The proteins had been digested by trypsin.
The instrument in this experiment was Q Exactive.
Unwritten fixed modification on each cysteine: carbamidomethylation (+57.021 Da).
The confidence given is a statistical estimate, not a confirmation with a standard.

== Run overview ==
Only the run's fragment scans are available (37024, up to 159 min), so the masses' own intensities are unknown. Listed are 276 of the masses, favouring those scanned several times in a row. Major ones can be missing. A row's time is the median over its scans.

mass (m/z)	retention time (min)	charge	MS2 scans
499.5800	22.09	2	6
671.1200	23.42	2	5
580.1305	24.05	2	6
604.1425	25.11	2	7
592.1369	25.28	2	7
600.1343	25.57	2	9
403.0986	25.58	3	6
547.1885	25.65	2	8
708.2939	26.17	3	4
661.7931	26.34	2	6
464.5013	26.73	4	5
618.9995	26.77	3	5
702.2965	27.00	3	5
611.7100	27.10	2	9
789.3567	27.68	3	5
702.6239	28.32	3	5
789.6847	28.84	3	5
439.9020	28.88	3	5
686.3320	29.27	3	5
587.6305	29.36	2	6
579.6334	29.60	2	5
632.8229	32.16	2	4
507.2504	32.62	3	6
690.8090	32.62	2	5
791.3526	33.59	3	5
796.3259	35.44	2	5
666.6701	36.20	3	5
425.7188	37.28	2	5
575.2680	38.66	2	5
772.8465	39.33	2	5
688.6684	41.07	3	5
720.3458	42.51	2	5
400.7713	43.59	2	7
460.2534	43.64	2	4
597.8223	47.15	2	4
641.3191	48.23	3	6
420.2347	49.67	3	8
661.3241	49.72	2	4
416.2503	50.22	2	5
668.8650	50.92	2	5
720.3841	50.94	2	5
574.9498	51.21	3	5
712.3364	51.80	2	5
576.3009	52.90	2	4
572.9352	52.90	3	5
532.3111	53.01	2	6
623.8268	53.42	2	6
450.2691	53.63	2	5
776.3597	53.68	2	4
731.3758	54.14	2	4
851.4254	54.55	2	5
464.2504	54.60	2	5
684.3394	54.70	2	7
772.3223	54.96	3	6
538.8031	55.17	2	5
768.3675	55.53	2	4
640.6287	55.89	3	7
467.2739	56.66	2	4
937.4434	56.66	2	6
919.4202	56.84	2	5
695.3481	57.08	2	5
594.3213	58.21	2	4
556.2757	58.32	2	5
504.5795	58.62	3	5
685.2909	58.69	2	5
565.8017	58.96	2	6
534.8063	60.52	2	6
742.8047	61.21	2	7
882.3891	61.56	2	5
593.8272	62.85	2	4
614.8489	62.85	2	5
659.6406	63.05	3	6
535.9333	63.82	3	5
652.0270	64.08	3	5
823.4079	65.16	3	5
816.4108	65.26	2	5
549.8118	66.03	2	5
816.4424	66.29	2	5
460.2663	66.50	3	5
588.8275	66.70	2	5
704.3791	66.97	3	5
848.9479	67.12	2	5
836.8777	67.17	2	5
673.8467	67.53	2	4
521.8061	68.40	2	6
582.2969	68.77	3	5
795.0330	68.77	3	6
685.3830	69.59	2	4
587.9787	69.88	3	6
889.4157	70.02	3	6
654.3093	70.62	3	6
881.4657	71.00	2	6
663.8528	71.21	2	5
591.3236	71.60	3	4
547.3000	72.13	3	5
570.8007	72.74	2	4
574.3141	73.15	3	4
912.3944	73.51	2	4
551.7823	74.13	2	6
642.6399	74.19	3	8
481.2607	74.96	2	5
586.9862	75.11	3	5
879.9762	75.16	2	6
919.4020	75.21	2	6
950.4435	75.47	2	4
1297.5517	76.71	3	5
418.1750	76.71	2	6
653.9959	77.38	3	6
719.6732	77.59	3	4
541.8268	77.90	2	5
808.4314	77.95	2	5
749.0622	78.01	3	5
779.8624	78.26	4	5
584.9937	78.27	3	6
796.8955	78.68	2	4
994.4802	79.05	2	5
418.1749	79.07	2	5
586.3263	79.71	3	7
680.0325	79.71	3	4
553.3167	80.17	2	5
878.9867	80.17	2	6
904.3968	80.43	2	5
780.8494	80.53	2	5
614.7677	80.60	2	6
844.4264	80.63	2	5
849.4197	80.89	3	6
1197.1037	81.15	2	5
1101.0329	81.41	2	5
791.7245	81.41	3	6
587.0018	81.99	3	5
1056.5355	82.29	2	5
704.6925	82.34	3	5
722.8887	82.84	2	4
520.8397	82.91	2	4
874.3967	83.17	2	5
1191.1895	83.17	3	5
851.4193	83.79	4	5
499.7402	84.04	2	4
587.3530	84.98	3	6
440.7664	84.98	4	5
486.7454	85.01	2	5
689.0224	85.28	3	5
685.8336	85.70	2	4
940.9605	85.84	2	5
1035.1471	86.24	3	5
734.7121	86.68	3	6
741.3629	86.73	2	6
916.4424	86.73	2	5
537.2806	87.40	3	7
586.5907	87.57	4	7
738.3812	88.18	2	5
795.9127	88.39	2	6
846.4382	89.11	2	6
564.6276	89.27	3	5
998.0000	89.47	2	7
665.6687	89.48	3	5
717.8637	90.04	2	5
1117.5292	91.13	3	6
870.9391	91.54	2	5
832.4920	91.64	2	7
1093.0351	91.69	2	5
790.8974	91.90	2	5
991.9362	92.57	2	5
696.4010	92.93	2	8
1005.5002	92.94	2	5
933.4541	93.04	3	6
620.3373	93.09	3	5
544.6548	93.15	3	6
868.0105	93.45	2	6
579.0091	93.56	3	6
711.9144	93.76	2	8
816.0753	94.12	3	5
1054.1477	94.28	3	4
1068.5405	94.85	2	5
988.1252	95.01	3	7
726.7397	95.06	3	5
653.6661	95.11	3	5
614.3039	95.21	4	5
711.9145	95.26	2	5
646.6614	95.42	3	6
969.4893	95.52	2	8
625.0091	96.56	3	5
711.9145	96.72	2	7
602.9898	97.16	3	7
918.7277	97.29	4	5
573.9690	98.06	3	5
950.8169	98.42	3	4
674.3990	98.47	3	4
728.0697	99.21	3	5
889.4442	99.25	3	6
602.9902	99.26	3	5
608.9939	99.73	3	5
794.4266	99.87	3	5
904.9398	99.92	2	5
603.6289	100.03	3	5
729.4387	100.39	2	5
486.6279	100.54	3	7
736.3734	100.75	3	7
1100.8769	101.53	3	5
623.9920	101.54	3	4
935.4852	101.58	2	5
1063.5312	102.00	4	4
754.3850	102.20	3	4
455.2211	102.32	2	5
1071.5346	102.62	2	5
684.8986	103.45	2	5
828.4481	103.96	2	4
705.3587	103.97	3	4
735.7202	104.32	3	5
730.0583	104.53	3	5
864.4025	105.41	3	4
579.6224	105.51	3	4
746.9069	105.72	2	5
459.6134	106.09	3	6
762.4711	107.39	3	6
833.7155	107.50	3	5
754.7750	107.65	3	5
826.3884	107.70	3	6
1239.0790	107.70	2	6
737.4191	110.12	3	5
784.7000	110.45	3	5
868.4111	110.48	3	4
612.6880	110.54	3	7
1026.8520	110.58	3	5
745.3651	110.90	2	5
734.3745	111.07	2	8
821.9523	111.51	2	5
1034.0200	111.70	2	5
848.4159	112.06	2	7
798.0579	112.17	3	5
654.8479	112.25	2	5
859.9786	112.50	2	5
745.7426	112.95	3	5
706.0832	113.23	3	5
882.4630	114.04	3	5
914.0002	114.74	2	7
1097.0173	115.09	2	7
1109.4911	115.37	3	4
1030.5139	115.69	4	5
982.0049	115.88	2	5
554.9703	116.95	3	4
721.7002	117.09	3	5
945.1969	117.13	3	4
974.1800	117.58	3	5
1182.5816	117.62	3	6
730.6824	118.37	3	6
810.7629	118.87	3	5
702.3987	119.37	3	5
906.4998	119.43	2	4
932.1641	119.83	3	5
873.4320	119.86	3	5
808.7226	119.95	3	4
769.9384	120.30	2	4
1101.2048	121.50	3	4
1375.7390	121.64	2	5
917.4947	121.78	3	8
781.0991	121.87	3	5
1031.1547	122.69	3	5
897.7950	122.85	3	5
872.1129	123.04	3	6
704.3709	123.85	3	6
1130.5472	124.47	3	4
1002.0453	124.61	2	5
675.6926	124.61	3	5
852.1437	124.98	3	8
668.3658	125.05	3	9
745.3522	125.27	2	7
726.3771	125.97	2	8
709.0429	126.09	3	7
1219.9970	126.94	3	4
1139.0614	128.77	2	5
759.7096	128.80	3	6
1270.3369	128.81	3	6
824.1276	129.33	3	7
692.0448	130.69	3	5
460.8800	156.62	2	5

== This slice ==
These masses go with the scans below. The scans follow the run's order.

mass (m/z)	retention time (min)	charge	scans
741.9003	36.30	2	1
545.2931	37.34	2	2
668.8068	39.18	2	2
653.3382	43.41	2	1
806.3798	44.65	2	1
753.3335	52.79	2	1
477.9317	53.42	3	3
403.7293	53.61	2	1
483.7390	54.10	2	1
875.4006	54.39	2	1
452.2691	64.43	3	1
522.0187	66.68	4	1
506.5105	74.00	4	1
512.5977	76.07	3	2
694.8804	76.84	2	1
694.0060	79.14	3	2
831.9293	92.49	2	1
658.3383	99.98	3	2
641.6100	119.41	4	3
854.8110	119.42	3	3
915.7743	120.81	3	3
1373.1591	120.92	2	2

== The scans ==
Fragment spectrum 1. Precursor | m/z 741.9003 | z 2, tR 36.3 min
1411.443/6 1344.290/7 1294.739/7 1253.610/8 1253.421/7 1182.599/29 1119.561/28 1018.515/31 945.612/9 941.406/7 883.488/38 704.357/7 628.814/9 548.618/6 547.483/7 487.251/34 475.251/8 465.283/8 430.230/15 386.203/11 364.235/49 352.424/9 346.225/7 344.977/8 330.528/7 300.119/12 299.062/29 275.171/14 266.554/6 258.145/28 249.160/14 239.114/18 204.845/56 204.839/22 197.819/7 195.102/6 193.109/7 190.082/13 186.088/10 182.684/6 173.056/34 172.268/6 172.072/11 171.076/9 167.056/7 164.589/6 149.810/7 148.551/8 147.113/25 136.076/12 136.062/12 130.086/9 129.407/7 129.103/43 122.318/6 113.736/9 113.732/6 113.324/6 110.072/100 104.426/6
ID: LLHTSNITQAEQK, probability 0.99
Fragment ions:
110.072  imm H
129.103  y1-H2O+
130.086  y1-NH3+
147.113  y1+
258.145  y2-NH3+
275.171  y2+
346.225  b3-H2O+
364.235  b3+
386.203  y3-H2O+
465.283  b4+
475.251  y4+
628.814  y11++
704.357  y6+
1018.515  y9+
1119.561  y10+

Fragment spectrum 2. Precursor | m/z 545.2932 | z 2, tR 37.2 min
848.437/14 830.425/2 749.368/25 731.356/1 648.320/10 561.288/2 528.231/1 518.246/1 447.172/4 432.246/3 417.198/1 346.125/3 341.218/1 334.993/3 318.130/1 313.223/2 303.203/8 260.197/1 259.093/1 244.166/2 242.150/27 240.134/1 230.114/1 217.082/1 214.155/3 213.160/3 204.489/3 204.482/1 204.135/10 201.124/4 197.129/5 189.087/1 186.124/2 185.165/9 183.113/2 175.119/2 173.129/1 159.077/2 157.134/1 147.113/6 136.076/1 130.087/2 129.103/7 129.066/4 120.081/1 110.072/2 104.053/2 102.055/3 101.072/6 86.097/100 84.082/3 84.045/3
ID: GAIVTSEEVGK, probability 0.99
Fragment ions:
84.045  imm E-H2O
84.082  imm K-NH3
86.097  imm L/I
101.072  a2+
102.055  imm E
129.066  b2+
129.103  y1-H2O+
130.087  y1-NH3+
147.113  y1+
173.129  internal-VT-CO
183.113  internal-VT-H2O
185.165  internal-IV-CO
186.124  y2-H2O+
189.087  internal-TS
201.124  internal-VT
204.135  y2+
213.160  internal-IV
214.155  a3+
217.082  internal-SE
242.150  b3+
259.093  internal-EE
303.203  y3+
313.223  a4+
318.130  internal-TSE
341.218  b4+
346.125  internal-SEE
417.198  internal-VTSE
432.246  y4+
447.172  internal-TSEE
561.288  y5+
648.320  y6+
731.356  y7-H2O+
749.368  y7+
830.425  y8-H2O+
848.437  y8+

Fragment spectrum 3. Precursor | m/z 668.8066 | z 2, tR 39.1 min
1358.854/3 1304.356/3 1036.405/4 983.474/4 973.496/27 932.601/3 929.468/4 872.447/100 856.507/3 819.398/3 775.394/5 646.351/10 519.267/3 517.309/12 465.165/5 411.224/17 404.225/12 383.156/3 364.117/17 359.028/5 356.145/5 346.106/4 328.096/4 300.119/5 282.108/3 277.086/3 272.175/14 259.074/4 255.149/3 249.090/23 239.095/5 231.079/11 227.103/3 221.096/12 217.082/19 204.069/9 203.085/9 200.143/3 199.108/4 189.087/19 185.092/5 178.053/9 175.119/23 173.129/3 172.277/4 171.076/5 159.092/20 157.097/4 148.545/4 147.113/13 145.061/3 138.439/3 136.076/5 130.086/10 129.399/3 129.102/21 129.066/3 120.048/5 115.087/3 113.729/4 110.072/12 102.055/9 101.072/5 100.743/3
ID: SEM(ox)TPEELTQR, probability 0.99
Fragment ions:
101.072  imm Q
102.055  imm E
175.119  y1+
189.087  a2+
199.108  internal-TP
217.082  b2+
221.096  internal-M(ox)T-CO
227.103  internal-PE
231.079  internal-M(ox)T-H2O
249.090  internal-M(ox)T
259.074  internal-EM(ox)-H2O
277.086  internal-EM(ox)
300.119  b3-CH4SO+
346.106  b3-H2O+
356.145  internal-PEE
364.117  b3+
404.225  y3+
465.165  b4+
517.309  y4+
646.351  y5+
775.394  y6+
872.447  y7+
973.496  y8+

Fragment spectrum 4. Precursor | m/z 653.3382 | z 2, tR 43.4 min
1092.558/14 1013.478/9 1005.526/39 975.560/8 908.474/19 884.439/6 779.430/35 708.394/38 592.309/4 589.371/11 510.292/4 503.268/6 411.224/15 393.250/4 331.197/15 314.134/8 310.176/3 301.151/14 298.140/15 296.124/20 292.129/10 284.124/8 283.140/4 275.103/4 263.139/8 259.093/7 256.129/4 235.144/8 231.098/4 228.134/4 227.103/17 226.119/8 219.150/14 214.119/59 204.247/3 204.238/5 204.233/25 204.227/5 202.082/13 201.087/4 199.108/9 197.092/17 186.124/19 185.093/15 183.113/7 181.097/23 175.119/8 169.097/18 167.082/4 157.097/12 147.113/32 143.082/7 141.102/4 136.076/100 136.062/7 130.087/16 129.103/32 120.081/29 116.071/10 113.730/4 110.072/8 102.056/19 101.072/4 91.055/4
ID: VNSPEAPTVTYK, probability 0.99
Fragment ions:
102.056  imm E
129.103  y1-H2O+
130.087  y1-NH3+
136.076  imm Y
141.102  internal-AP-CO
147.113  y1+
157.097  internal-SP-CO
167.082  internal-SP-H2O
169.097  internal-AP
181.097  internal-PT-H2O
185.093  internal-SP
186.124  a2+
197.092  b2-NH3+
199.108  internal-PT
201.087  internal-EA
202.082  internal-NS
214.119  b2+
227.103  internal-PE
283.140  b3-H2O+
284.124  b3-NH3+
296.124  internal-SPE-H2O
298.140  internal-PEA
301.151  b3+
310.176  y2+
314.134  internal-SPE
411.224  y3+
503.268  y9++
510.292  y4+
708.394  y6+
779.430  y7+
908.474  y8+
1005.526  y9+
1092.558  y10+

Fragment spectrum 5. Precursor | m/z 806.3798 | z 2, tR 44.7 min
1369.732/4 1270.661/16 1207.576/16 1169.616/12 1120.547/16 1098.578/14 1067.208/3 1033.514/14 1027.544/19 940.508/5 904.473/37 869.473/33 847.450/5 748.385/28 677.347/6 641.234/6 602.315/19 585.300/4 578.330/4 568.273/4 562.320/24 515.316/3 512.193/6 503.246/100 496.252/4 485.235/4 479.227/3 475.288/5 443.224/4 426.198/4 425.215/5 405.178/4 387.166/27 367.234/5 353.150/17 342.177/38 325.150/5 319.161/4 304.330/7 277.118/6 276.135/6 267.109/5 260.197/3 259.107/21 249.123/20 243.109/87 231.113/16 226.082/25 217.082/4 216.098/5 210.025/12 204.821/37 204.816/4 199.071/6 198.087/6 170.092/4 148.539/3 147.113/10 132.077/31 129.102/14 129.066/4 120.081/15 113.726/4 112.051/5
ID: EFQSSEGVADSGGTLK, probability 0.99
Fragment ions:
120.081  imm F
129.102  y1-H2O+
147.113  y1+
198.087  internal-GGT-H2O
216.098  internal-GGT
249.123  a2+
259.107  b2-H2O+
260.197  y2+
277.118  b2+
387.166  b3-H2O+
405.178  b3+
475.288  y5+
562.320  y6+
677.347  y7+
748.385  y8+
847.450  y9+
904.473  y10+
1033.514  y11+
1120.547  y12+
1207.576  y13+
Likely co-fragmented peptide: NQVTAASAPAVVPSGDK (2+), giving b2+ 243.109, y3+ 319.161, b3+ 342.177, b4+ 443.224, y5+ 503.246, b6+ 585.300, y6+ 602.315, y9+ 869.473, y10+ 940.508, y11+ 1027.544, y12+ 1098.578, y13+ 1169.616, y14+ 1270.661, y15+ 1369.732

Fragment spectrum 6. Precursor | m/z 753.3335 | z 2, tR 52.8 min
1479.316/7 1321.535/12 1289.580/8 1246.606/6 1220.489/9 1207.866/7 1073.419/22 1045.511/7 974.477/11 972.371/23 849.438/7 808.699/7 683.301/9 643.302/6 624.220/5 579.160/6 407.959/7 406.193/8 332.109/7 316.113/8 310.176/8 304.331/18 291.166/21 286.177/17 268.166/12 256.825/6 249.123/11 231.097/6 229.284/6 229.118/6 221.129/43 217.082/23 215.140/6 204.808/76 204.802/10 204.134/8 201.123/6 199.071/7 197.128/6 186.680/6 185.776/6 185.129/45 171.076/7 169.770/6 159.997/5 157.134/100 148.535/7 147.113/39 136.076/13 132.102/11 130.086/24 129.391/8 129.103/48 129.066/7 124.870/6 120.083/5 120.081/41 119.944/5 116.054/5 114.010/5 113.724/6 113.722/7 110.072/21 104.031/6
ID: AITFTCENYDSGK, probability 0.99
Fragment ions:
120.081  imm F
129.103  y1-H2O+
130.086  y1-NH3+
136.076  imm Y
147.113  y1+
157.134  a2+
185.129  b2+
197.128  internal-IT-H2O
204.134  y2+
215.140  internal-IT
221.129  internal-TF-CO
249.123  internal-TF
268.166  b3-H2O+
286.177  b3+
291.166  y3+
406.193  y4+
683.301  y6+
972.371  y8+
1073.419  y9+
1220.489  y10+
1321.535  y11+

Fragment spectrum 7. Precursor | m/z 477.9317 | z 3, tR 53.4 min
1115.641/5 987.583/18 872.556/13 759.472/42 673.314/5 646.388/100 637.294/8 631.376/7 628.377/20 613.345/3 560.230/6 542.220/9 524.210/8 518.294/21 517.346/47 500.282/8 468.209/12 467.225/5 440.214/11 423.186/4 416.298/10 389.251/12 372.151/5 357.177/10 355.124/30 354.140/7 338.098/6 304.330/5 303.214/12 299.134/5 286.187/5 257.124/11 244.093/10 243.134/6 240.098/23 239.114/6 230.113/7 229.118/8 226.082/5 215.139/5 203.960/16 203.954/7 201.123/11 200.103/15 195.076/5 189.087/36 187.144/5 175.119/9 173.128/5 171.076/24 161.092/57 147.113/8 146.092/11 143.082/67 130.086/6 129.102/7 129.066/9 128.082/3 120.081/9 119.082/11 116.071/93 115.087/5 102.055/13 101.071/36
ID: STQQDLIETIRK, probability 0.99
Fragment ions:
101.071  imm Q
102.055  imm E
129.102  y1-H2O+
130.086  y1-NH3+
147.113  y1+
161.092  a2+
171.076  b2-H2O+
187.144  internal-TI-CO
189.087  b2+
201.123  internal-DL-CO
215.139  internal-TI
229.118  internal-DL
230.113  internal-TQ
243.134  internal-IE
244.093  internal-QD
257.124  internal-QQ
286.187  y2-NH3+
299.134  b3-H2O+
303.214  y2+
357.177  internal-QDL
372.151  internal-QQD
416.298  y3+
500.282  internal-ETIR
517.346  y4+
542.220  b5-H2O+
560.230  b5+
613.345  y10-H2O++
628.377  y5-H2O+
646.388  y5+
673.314  b6+
759.472  y6+
872.556  y7+
987.583  y8+
1115.641  y9+

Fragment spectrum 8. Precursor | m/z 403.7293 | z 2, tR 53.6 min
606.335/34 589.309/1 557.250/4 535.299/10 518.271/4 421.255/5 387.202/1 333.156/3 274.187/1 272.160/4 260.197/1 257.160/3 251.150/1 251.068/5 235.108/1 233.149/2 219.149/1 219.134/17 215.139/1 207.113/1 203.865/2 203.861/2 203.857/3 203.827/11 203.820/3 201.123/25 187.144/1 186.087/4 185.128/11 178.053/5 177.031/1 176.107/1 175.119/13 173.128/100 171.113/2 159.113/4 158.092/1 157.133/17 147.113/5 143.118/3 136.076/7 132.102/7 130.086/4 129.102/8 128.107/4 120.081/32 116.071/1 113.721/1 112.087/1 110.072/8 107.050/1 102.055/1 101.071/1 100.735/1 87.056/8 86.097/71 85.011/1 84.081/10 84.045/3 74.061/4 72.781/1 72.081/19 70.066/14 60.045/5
ID: SLANFVR, probability 0.80
Fragment ions:
60.045  a1+
72.081  imm V
86.097  imm L/I
87.056  imm N
112.087  imm R-NH3
120.081  imm F
157.133  internal-LA-CO
158.092  y1-NH3+
173.128  a2+
175.119  y1+
185.128  internal-LA
186.087  internal-AN
201.123  b2+
257.160  y2-NH3+
272.160  b3+
274.187  y2+
333.156  internal-ANF
421.255  y3+
518.271  y4-NH3+
535.299  y4+
589.309  y5-NH3+
606.335  y5+

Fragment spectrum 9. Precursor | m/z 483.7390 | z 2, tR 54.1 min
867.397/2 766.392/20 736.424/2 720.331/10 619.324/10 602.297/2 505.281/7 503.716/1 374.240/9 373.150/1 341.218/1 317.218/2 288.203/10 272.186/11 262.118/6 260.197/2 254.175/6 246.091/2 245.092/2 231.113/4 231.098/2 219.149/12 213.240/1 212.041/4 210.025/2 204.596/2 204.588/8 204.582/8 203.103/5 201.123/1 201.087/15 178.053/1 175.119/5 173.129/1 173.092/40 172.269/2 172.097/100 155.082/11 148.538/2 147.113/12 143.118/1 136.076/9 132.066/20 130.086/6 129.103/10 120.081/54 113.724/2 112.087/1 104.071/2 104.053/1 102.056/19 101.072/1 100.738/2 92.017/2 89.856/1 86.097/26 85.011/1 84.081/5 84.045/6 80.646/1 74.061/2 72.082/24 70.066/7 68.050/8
ID: AEFNMGGIK, probability 0.99
Fragment ions:
84.045  imm E-H2O
84.081  imm K-NH3
86.097  imm L/I
102.056  imm E
104.053  imm M
120.081  imm F
129.103  y1-H2O+
130.086  y1-NH3+
147.113  y1+
173.092  a2+
201.087  b2+
246.091  internal-MGG
260.197  y2+
317.218  y3+
374.240  y4+
505.281  y5+
602.297  y6-NH3+
619.324  y6+
766.392  y7+

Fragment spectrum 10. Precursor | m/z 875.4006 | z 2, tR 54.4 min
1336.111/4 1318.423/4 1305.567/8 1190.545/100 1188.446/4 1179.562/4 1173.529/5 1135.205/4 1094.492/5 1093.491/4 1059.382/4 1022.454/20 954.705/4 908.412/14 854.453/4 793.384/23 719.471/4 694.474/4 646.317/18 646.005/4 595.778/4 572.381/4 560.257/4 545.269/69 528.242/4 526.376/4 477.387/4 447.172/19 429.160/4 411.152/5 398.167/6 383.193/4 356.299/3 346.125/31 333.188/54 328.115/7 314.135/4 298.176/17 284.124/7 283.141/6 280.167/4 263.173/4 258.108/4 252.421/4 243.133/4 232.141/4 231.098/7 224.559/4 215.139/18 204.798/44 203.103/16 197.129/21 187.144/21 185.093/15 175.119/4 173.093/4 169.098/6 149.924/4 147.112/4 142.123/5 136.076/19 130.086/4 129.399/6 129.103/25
ID: ITTEDPANDFTPDTGR, probability 0.99
Fragment ions:
169.098  internal-PA
175.119  y1+
185.093  internal-TT-H2O
187.144  a2+
197.129  b2-H2O+
203.103  internal-TT
215.139  b2+
231.098  internal-TE
232.141  y2+
283.141  internal-PAN
284.124  internal-DPA
298.176  b3-H2O+
314.135  internal-TPD
328.115  internal-TED-H2O
333.188  y3+
346.125  internal-TED
398.167  internal-DPAN
447.172  internal-TTED
528.242  y5-NH3+
545.269  y5+
560.257  b5+
595.778  y11++
646.317  y6+
793.384  y7+
908.412  y8+
1022.454  y9+
1093.491  y10+
1094.492  y10+ isotope
1173.529  y11-NH3+
1190.545  y11+
1305.567  y12+

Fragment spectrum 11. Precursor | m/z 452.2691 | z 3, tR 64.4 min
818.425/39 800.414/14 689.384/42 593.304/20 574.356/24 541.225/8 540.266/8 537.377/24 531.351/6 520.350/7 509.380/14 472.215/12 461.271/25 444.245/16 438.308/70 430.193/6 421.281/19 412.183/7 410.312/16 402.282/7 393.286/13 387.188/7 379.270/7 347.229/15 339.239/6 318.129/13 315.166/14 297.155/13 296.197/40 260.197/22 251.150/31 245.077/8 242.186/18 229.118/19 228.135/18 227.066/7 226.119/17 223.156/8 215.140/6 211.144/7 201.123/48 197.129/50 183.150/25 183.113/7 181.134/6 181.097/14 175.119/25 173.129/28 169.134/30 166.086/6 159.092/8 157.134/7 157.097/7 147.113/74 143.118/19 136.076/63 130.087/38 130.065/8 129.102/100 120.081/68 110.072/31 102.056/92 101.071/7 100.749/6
ID: KLPVVEDLNSIK, probability 0.99
Fragment ions:
102.056  imm E
129.102  y1-H2O+
130.087  y1-NH3+
147.113  y1+
211.144  b4-NH3++
242.186  b2+
260.197  y2+
296.197  internal-PVV
297.155  internal-LNS-H2O
315.166  internal-LNS
339.239  b3+
347.229  y3+
410.312  a4+
421.281  b4-NH3+
430.193  internal-DLNS
438.308  b4+
444.245  y4-NH3+
461.271  y4+
509.380  a5+
520.350  b5-NH3+
537.377  b5+
540.266  internal-PVVED
574.356  y5+
689.384  y6+
800.414  y7-H2O+
818.425  y7+

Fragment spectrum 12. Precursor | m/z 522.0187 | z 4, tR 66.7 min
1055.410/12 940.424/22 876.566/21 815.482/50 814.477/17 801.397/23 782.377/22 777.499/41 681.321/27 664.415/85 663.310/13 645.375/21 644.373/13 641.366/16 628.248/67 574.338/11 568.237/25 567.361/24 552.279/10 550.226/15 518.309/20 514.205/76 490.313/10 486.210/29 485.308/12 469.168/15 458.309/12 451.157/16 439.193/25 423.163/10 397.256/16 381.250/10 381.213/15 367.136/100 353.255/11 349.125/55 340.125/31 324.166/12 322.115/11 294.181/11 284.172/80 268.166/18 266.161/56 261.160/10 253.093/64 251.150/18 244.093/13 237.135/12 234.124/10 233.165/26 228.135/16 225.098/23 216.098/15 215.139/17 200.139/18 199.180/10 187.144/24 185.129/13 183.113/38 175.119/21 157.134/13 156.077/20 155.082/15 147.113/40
ID: HDNFNLEDSHVLPGLIHK, probability 0.99
Fragment ions:
147.113  y1+
155.082  internal-PG
200.139  internal-NL-CO
225.098  a2+
228.135  internal-NL
237.135  internal-HV
251.150  internal-IH
253.093  b2+
266.161  y2-H2O+
268.166  internal-LPG
284.172  y2+
322.115  internal-DSH-H2O
324.166  internal-SHV
340.125  internal-DSH
349.125  b3-H2O+
367.136  b3+
381.250  internal-LPGL
397.256  y3+
439.193  internal-DSHV
469.168  internal-EDSH
486.210  a4+
514.205  b4+
518.309  internal-PGLIH
567.361  y5+
628.248  b5+
664.415  y6+
777.499  y7+
876.566  y8+
1055.410  b9-NH3+

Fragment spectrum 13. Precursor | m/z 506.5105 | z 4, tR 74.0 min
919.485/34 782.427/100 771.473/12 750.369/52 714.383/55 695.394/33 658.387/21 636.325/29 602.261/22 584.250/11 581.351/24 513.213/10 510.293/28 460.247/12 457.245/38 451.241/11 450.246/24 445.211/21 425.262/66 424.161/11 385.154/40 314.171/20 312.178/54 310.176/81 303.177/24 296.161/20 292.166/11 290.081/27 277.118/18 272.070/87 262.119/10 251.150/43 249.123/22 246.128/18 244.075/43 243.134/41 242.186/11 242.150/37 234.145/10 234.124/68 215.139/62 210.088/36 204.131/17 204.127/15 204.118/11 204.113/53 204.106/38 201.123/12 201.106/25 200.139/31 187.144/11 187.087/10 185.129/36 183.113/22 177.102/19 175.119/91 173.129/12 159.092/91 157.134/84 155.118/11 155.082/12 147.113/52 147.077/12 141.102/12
ID: ECLQALEFLHSNGVIHR, probability 0.99
Fragment ions:
175.119  y1+
272.070  b2-H2O+
290.081  b2+
296.161  internal-ALE-H2O
312.178  y2+
314.171  internal-ALE
385.154  b3-H2O+
425.262  y3+
451.241  y8-H2O++
460.247  y8++
513.213  b4-H2O+
581.351  y5+
584.250  b5-H2O+
602.261  b5+
695.394  y6+
782.427  y7+
919.485  y8+

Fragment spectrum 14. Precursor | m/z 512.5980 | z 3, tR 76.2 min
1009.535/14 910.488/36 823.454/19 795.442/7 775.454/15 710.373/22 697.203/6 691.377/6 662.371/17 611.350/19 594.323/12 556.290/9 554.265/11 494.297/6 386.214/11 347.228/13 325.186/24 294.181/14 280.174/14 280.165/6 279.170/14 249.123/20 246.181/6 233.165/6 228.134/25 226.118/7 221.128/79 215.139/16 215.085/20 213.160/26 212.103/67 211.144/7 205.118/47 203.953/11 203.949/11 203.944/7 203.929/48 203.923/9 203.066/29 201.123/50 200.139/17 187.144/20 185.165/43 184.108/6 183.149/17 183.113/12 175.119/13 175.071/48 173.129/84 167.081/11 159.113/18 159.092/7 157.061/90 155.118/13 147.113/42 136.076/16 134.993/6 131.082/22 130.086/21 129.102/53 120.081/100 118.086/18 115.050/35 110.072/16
ID: SDPNLVDKIEMFK, probability 0.95
Fragment ions:
120.081  imm F
129.102  y1-H2O+
130.086  y1-NH3+
147.113  y1+
175.071  a2+
203.066  b2+
294.181  y2+
325.186  internal-PNL
554.265  y4+
556.290  b10++
795.442  y6+
1009.535  y8+

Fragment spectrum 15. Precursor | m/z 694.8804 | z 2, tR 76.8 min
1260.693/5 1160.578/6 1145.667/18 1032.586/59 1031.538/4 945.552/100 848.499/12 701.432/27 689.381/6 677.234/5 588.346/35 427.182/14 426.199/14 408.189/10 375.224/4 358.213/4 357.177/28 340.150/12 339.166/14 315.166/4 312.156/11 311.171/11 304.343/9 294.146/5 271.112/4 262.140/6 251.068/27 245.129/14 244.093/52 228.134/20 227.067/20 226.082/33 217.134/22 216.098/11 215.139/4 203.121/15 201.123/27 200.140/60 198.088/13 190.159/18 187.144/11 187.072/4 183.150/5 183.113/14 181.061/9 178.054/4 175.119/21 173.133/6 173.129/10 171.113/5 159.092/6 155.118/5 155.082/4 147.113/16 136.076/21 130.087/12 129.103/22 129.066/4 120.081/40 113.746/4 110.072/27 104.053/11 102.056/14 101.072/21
ID: QDISPFISQVVR, probability 0.99
Fragment ions:
101.072  a1+
120.081  imm F
173.129  internal-IS-CO
175.119  y1+
183.113  internal-IS-H2O
200.140  internal-QV-CO
201.123  internal-IS
216.098  a2+
217.134  internal-PF-CO
226.082  b2-H2O+
227.067  b2-NH3+
228.134  internal-QV
244.093  b2+
245.129  internal-PF
315.166  internal-SQV
339.166  b3-H2O+
340.150  b3-NH3+
357.177  b3+
358.213  internal-PFI
426.199  b4-H2O+
427.182  b4-NH3+
588.346  y5+
701.432  y6+
848.499  y7+
945.552  y8+
1032.586  y9+
1145.667  y10+
1260.693  y11+

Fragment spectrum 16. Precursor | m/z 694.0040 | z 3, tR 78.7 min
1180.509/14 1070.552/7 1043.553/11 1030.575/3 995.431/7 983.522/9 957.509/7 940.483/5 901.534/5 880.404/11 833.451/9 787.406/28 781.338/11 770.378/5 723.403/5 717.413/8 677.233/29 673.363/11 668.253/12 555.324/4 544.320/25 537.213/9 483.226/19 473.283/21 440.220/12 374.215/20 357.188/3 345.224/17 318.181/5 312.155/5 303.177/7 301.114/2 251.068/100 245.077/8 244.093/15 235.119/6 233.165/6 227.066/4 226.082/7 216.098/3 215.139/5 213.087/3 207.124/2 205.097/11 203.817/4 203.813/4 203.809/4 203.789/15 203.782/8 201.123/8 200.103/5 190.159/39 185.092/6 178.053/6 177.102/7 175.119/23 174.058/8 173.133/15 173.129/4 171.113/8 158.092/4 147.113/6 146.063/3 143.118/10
ID: (ac)-MEPHMLVDQGLNEAVAQR, probability 0.99
Fragment ions:
146.063  a1+
158.092  y1-NH3+
174.058  b1+
175.119  y1+
301.114  internal-DQG
303.177  y2+
357.188  y3-NH3+
374.215  y3+
473.283  y4+
537.213  b4+
544.320  y5+
668.253  b5+
673.363  y6+
770.378  y7-NH3+
781.338  b6+
787.406  y7+
880.404  b7+
940.483  y9-NH3+
957.509  y9+
995.431  b8+
1180.509  b10+
Likely co-fragmented peptide: GFISPYFINTTK (2+), giving y1+ 147.113, b2+ 205.097, b3+ 318.181, y6+ 723.403, y8+ 983.522, y9+ 1070.552

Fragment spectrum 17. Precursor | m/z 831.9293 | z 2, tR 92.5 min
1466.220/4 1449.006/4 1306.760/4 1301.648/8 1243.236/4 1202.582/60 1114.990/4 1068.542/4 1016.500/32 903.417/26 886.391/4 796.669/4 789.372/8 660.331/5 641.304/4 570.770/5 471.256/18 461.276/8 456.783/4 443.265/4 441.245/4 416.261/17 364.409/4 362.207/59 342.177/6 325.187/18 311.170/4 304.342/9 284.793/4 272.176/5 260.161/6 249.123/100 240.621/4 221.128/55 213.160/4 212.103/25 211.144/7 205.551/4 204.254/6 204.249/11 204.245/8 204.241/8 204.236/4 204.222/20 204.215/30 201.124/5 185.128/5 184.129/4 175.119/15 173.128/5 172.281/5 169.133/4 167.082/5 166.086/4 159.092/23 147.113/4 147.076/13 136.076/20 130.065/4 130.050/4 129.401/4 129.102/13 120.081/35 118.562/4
ID: no confident match

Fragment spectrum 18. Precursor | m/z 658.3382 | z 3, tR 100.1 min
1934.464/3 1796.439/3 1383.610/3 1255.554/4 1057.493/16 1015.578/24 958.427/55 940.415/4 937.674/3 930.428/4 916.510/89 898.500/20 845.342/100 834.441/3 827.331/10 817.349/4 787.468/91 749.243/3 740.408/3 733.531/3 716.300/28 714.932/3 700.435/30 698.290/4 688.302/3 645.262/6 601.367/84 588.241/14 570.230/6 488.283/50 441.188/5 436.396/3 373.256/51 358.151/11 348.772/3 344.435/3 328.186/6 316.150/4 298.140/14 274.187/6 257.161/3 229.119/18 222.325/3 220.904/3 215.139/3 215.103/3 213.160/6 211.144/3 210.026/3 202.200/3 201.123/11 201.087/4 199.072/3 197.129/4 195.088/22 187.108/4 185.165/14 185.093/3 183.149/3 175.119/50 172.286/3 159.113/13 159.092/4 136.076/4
ID: GHYTEGAELVESVLDVVR, probability 0.99
Fragment ions:
136.076  imm Y
159.113  internal-SV-CO
175.119  y1+
185.165  internal-LV-CO
187.108  internal-SV
195.088  b2+
201.087  internal-AE
201.123  internal-VE-CO
213.160  internal-LV
215.103  internal-DV
229.119  internal-VE
257.161  y2-NH3+
274.187  y2+
298.140  internal-VES-H2O
316.150  internal-VES
328.186  internal-VLD
358.151  b3+
373.256  y3+
441.188  b4-H2O+
488.283  y4+
570.230  b5-H2O+
588.241  b5+
601.367  y5+
645.262  b6+
688.302  a7+
698.290  b7-H2O+
700.435  y6+
716.300  b7+
787.468  y7+
817.349  a8+
827.331  b8-H2O+
845.342  b8+
898.500  y8-H2O+
916.510  y8+
930.428  a9+
940.415  b9-H2O+
958.427  b9+
1015.578  y9+
1057.493  b10+
1255.554  b12-H2O+

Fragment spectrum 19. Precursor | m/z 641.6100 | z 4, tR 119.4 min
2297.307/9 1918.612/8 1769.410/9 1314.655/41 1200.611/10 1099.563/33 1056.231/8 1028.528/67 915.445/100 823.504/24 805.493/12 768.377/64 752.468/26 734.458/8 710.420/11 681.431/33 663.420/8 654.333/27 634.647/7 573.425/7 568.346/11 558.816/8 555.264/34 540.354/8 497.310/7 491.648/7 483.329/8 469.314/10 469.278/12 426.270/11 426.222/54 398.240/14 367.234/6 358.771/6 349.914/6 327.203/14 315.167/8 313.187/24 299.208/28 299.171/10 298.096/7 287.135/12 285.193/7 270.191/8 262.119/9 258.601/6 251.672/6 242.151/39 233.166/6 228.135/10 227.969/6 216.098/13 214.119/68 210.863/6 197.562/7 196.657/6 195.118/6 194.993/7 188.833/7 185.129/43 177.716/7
ID: LAGIGVGLAALGGVVNTALFNVEGGHR isolated at M+1, probability 0.99
Fragment ions:
185.129  b2+
214.119  internal-VN
216.098  internal-NT
228.135  internal-GIG
242.151  b3+
262.119  internal-FN
287.135  internal-NTA
299.171  internal-AGIG
313.187  internal-VVN
315.167  internal-VNT
327.203  internal-GIGV
426.222  y4+
540.354  a7+
555.264  y5+
568.346  b7+
654.333  y6+
663.420  b8-H2O+
681.431  b8+
734.458  b9-H2O+
752.468  b9+
768.377  y7+
805.493  b10-H2O+
823.504  b10+
915.445  y8+
1028.528  y9+
1099.563  y10+
1200.611  y11+
1314.655  y12+

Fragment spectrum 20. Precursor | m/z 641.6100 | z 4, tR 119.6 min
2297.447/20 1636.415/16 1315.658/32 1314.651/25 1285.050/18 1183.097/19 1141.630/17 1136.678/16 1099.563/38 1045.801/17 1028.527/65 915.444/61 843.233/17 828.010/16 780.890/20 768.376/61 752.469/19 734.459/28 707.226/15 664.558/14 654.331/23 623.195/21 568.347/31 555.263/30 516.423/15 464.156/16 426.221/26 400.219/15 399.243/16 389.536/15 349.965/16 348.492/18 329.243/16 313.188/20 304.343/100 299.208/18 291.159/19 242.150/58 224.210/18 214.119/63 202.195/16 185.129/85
ID: LAGIGVGLAALGGVVNTALFNVEGGHR isolated at M+1, probability 0.90
Fragment ions:
185.129  b2+
214.119  internal-VN
242.150  b3+
313.188  internal-VVN
400.219  internal-NTAL
426.221  y4+
555.263  y5+
568.347  b7+
654.331  y6+
734.459  b9-H2O+
752.469  b9+
768.376  y7+
915.444  y8+
1028.527  y9+
1099.563  y10+
1314.651  y12+
1315.658  y12+ isotope

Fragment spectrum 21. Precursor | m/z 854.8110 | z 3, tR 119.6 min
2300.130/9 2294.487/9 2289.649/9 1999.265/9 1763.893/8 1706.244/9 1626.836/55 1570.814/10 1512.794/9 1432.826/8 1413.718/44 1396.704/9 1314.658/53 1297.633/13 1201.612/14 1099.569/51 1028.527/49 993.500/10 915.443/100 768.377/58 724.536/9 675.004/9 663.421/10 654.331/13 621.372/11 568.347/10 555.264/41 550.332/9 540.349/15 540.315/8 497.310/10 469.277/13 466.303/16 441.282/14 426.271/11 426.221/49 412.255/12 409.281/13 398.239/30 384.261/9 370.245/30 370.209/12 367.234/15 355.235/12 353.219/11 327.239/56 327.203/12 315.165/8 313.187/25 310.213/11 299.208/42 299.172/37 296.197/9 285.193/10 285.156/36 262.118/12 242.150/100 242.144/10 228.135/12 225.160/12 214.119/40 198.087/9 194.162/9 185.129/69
ID: LAGIGVGLAALGGVVNTALFNVEGGHR, probability 0.99
Fragment ions:
185.129  b2+
214.119  internal-VN
228.135  internal-GIG
242.150  b3+
262.118  internal-FN
299.172  internal-AGIG
313.187  internal-VVN
315.165  internal-VNT
327.203  internal-GIGV
327.239  a4+
355.235  b4+
370.209  internal-GVVN
384.261  a5+
412.255  b5+
426.221  y4+
540.349  a7+
550.332  b7-H2O+
555.264  y5+
568.347  b7+
654.331  y6+
663.421  b8-H2O+
768.377  y7+
915.443  y8+
1028.527  y9+
1099.569  y10+
1297.633  y12-NH3+
1314.658  y12+
1396.704  y13-NH3+
1413.718  y13+
1512.794  y14+
1626.836  y16+

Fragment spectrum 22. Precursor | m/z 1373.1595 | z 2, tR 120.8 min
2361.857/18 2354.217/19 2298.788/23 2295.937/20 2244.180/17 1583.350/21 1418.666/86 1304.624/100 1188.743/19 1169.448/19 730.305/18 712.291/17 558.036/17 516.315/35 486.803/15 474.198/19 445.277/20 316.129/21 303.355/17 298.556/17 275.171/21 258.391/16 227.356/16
ID: GLDWEELEELLNPNFDWEAAVQK, probability 0.90
Fragment ions:
275.171  y2+
316.129  internal-WE
445.277  y4+
474.198  internal-PNFD
516.315  y5+
712.291  b6-H2O+
730.305  b6+
1304.624  y11+
1418.666  y12+

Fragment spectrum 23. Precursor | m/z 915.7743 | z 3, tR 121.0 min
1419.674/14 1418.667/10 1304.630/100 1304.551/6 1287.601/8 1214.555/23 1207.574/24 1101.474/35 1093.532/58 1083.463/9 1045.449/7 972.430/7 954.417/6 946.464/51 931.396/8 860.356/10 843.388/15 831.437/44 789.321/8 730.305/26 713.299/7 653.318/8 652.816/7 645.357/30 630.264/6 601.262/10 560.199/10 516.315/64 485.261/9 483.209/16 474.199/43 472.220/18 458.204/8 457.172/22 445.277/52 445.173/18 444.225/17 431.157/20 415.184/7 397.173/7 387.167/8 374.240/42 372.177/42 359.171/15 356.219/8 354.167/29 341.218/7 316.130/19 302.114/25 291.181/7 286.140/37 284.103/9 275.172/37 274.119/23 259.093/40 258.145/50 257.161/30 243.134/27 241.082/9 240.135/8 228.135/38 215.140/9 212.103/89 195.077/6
The same neutral mass as scan 22, in a different charge state and at about the same time. The peaks in common include that scan's b6+, y2+, y4+, y5+, y11+ and y12+.
ID: GLDWEELEELLNPNFDWEAAVQK, probability 0.99
Fragment ions:
212.103  internal-NP
215.140  internal-EL-CO
228.135  internal-LN
241.082  internal-EE-H2O
243.134  internal-EL
257.161  y2-H2O+
258.145  a3+
259.093  internal-EE
274.119  internal-DW-CO
275.172  y2+
286.140  b3+
302.114  internal-DW
316.130  internal-WE
341.218  internal-LLN
354.167  internal-EEL-H2O
356.219  internal-ELL
359.171  internal-PNF
372.177  internal-EEL
374.240  y3+
387.167  internal-WEA
431.157  internal-DWE
444.225  a4+
445.173  internal-WEE
445.277  y4+
458.204  internal-WEAA
472.220  b4+
474.199  internal-PNFD
485.261  internal-LEEL
516.315  y5+
560.199  internal-DWEE
601.262  b5+
645.357  y6+
652.816  y11++
653.318  y11++ isotope
730.305  b6+
789.321  internal-PNFDWE
831.437  y7+
843.388  b7+
946.464  y8+
954.417  b8-H2O+
972.430  b8+
1083.463  b9-H2O+
1093.532  y9+
1101.474  b9+
1207.574  y10+
1214.555  b10+
1287.601  y11-NH3+
1304.630  y11+
1418.667  y12+
1419.674  y12+ isotope

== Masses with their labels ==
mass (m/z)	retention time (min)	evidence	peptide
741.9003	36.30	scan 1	LLHTSNITQAEQK
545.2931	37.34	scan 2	GAIVTSEEVGK
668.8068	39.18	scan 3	SEM(ox)TPEELTQR
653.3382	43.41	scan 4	VNSPEAPTVTYK
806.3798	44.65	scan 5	EFQSSEGVADSGGTLK
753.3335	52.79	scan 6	AITFTCENYDSGK
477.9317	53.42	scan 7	STQQDLIETIRK
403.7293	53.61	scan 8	SLANFVR (uncertain)
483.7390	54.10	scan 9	AEFNMGGIK
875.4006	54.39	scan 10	ITTEDPANDFTPDTGR
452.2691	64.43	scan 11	KLPVVEDLNSIK
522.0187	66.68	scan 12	HDNFNLEDSHVLPGLIHK
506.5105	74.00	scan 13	ECLQALEFLHSNGVIHR
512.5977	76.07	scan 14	SDPNLVDKIEMFK
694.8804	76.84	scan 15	QDISPFISQVVR
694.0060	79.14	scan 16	(ac)-MEPHMLVDQGLNEAVAQR
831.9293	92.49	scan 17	unknown
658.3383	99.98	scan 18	GHYTEGAELVESVLDVVR
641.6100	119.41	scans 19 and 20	LAGIGVGLAALGGVVNTALFNVEGGHR isolated at M+1
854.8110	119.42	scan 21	LAGIGVGLAALGGVVNTALFNVEGGHR
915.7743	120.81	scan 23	GLDWEELEELLNPNFDWEAAVQK
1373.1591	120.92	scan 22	GLDWEELEELLNPNFDWEAAVQK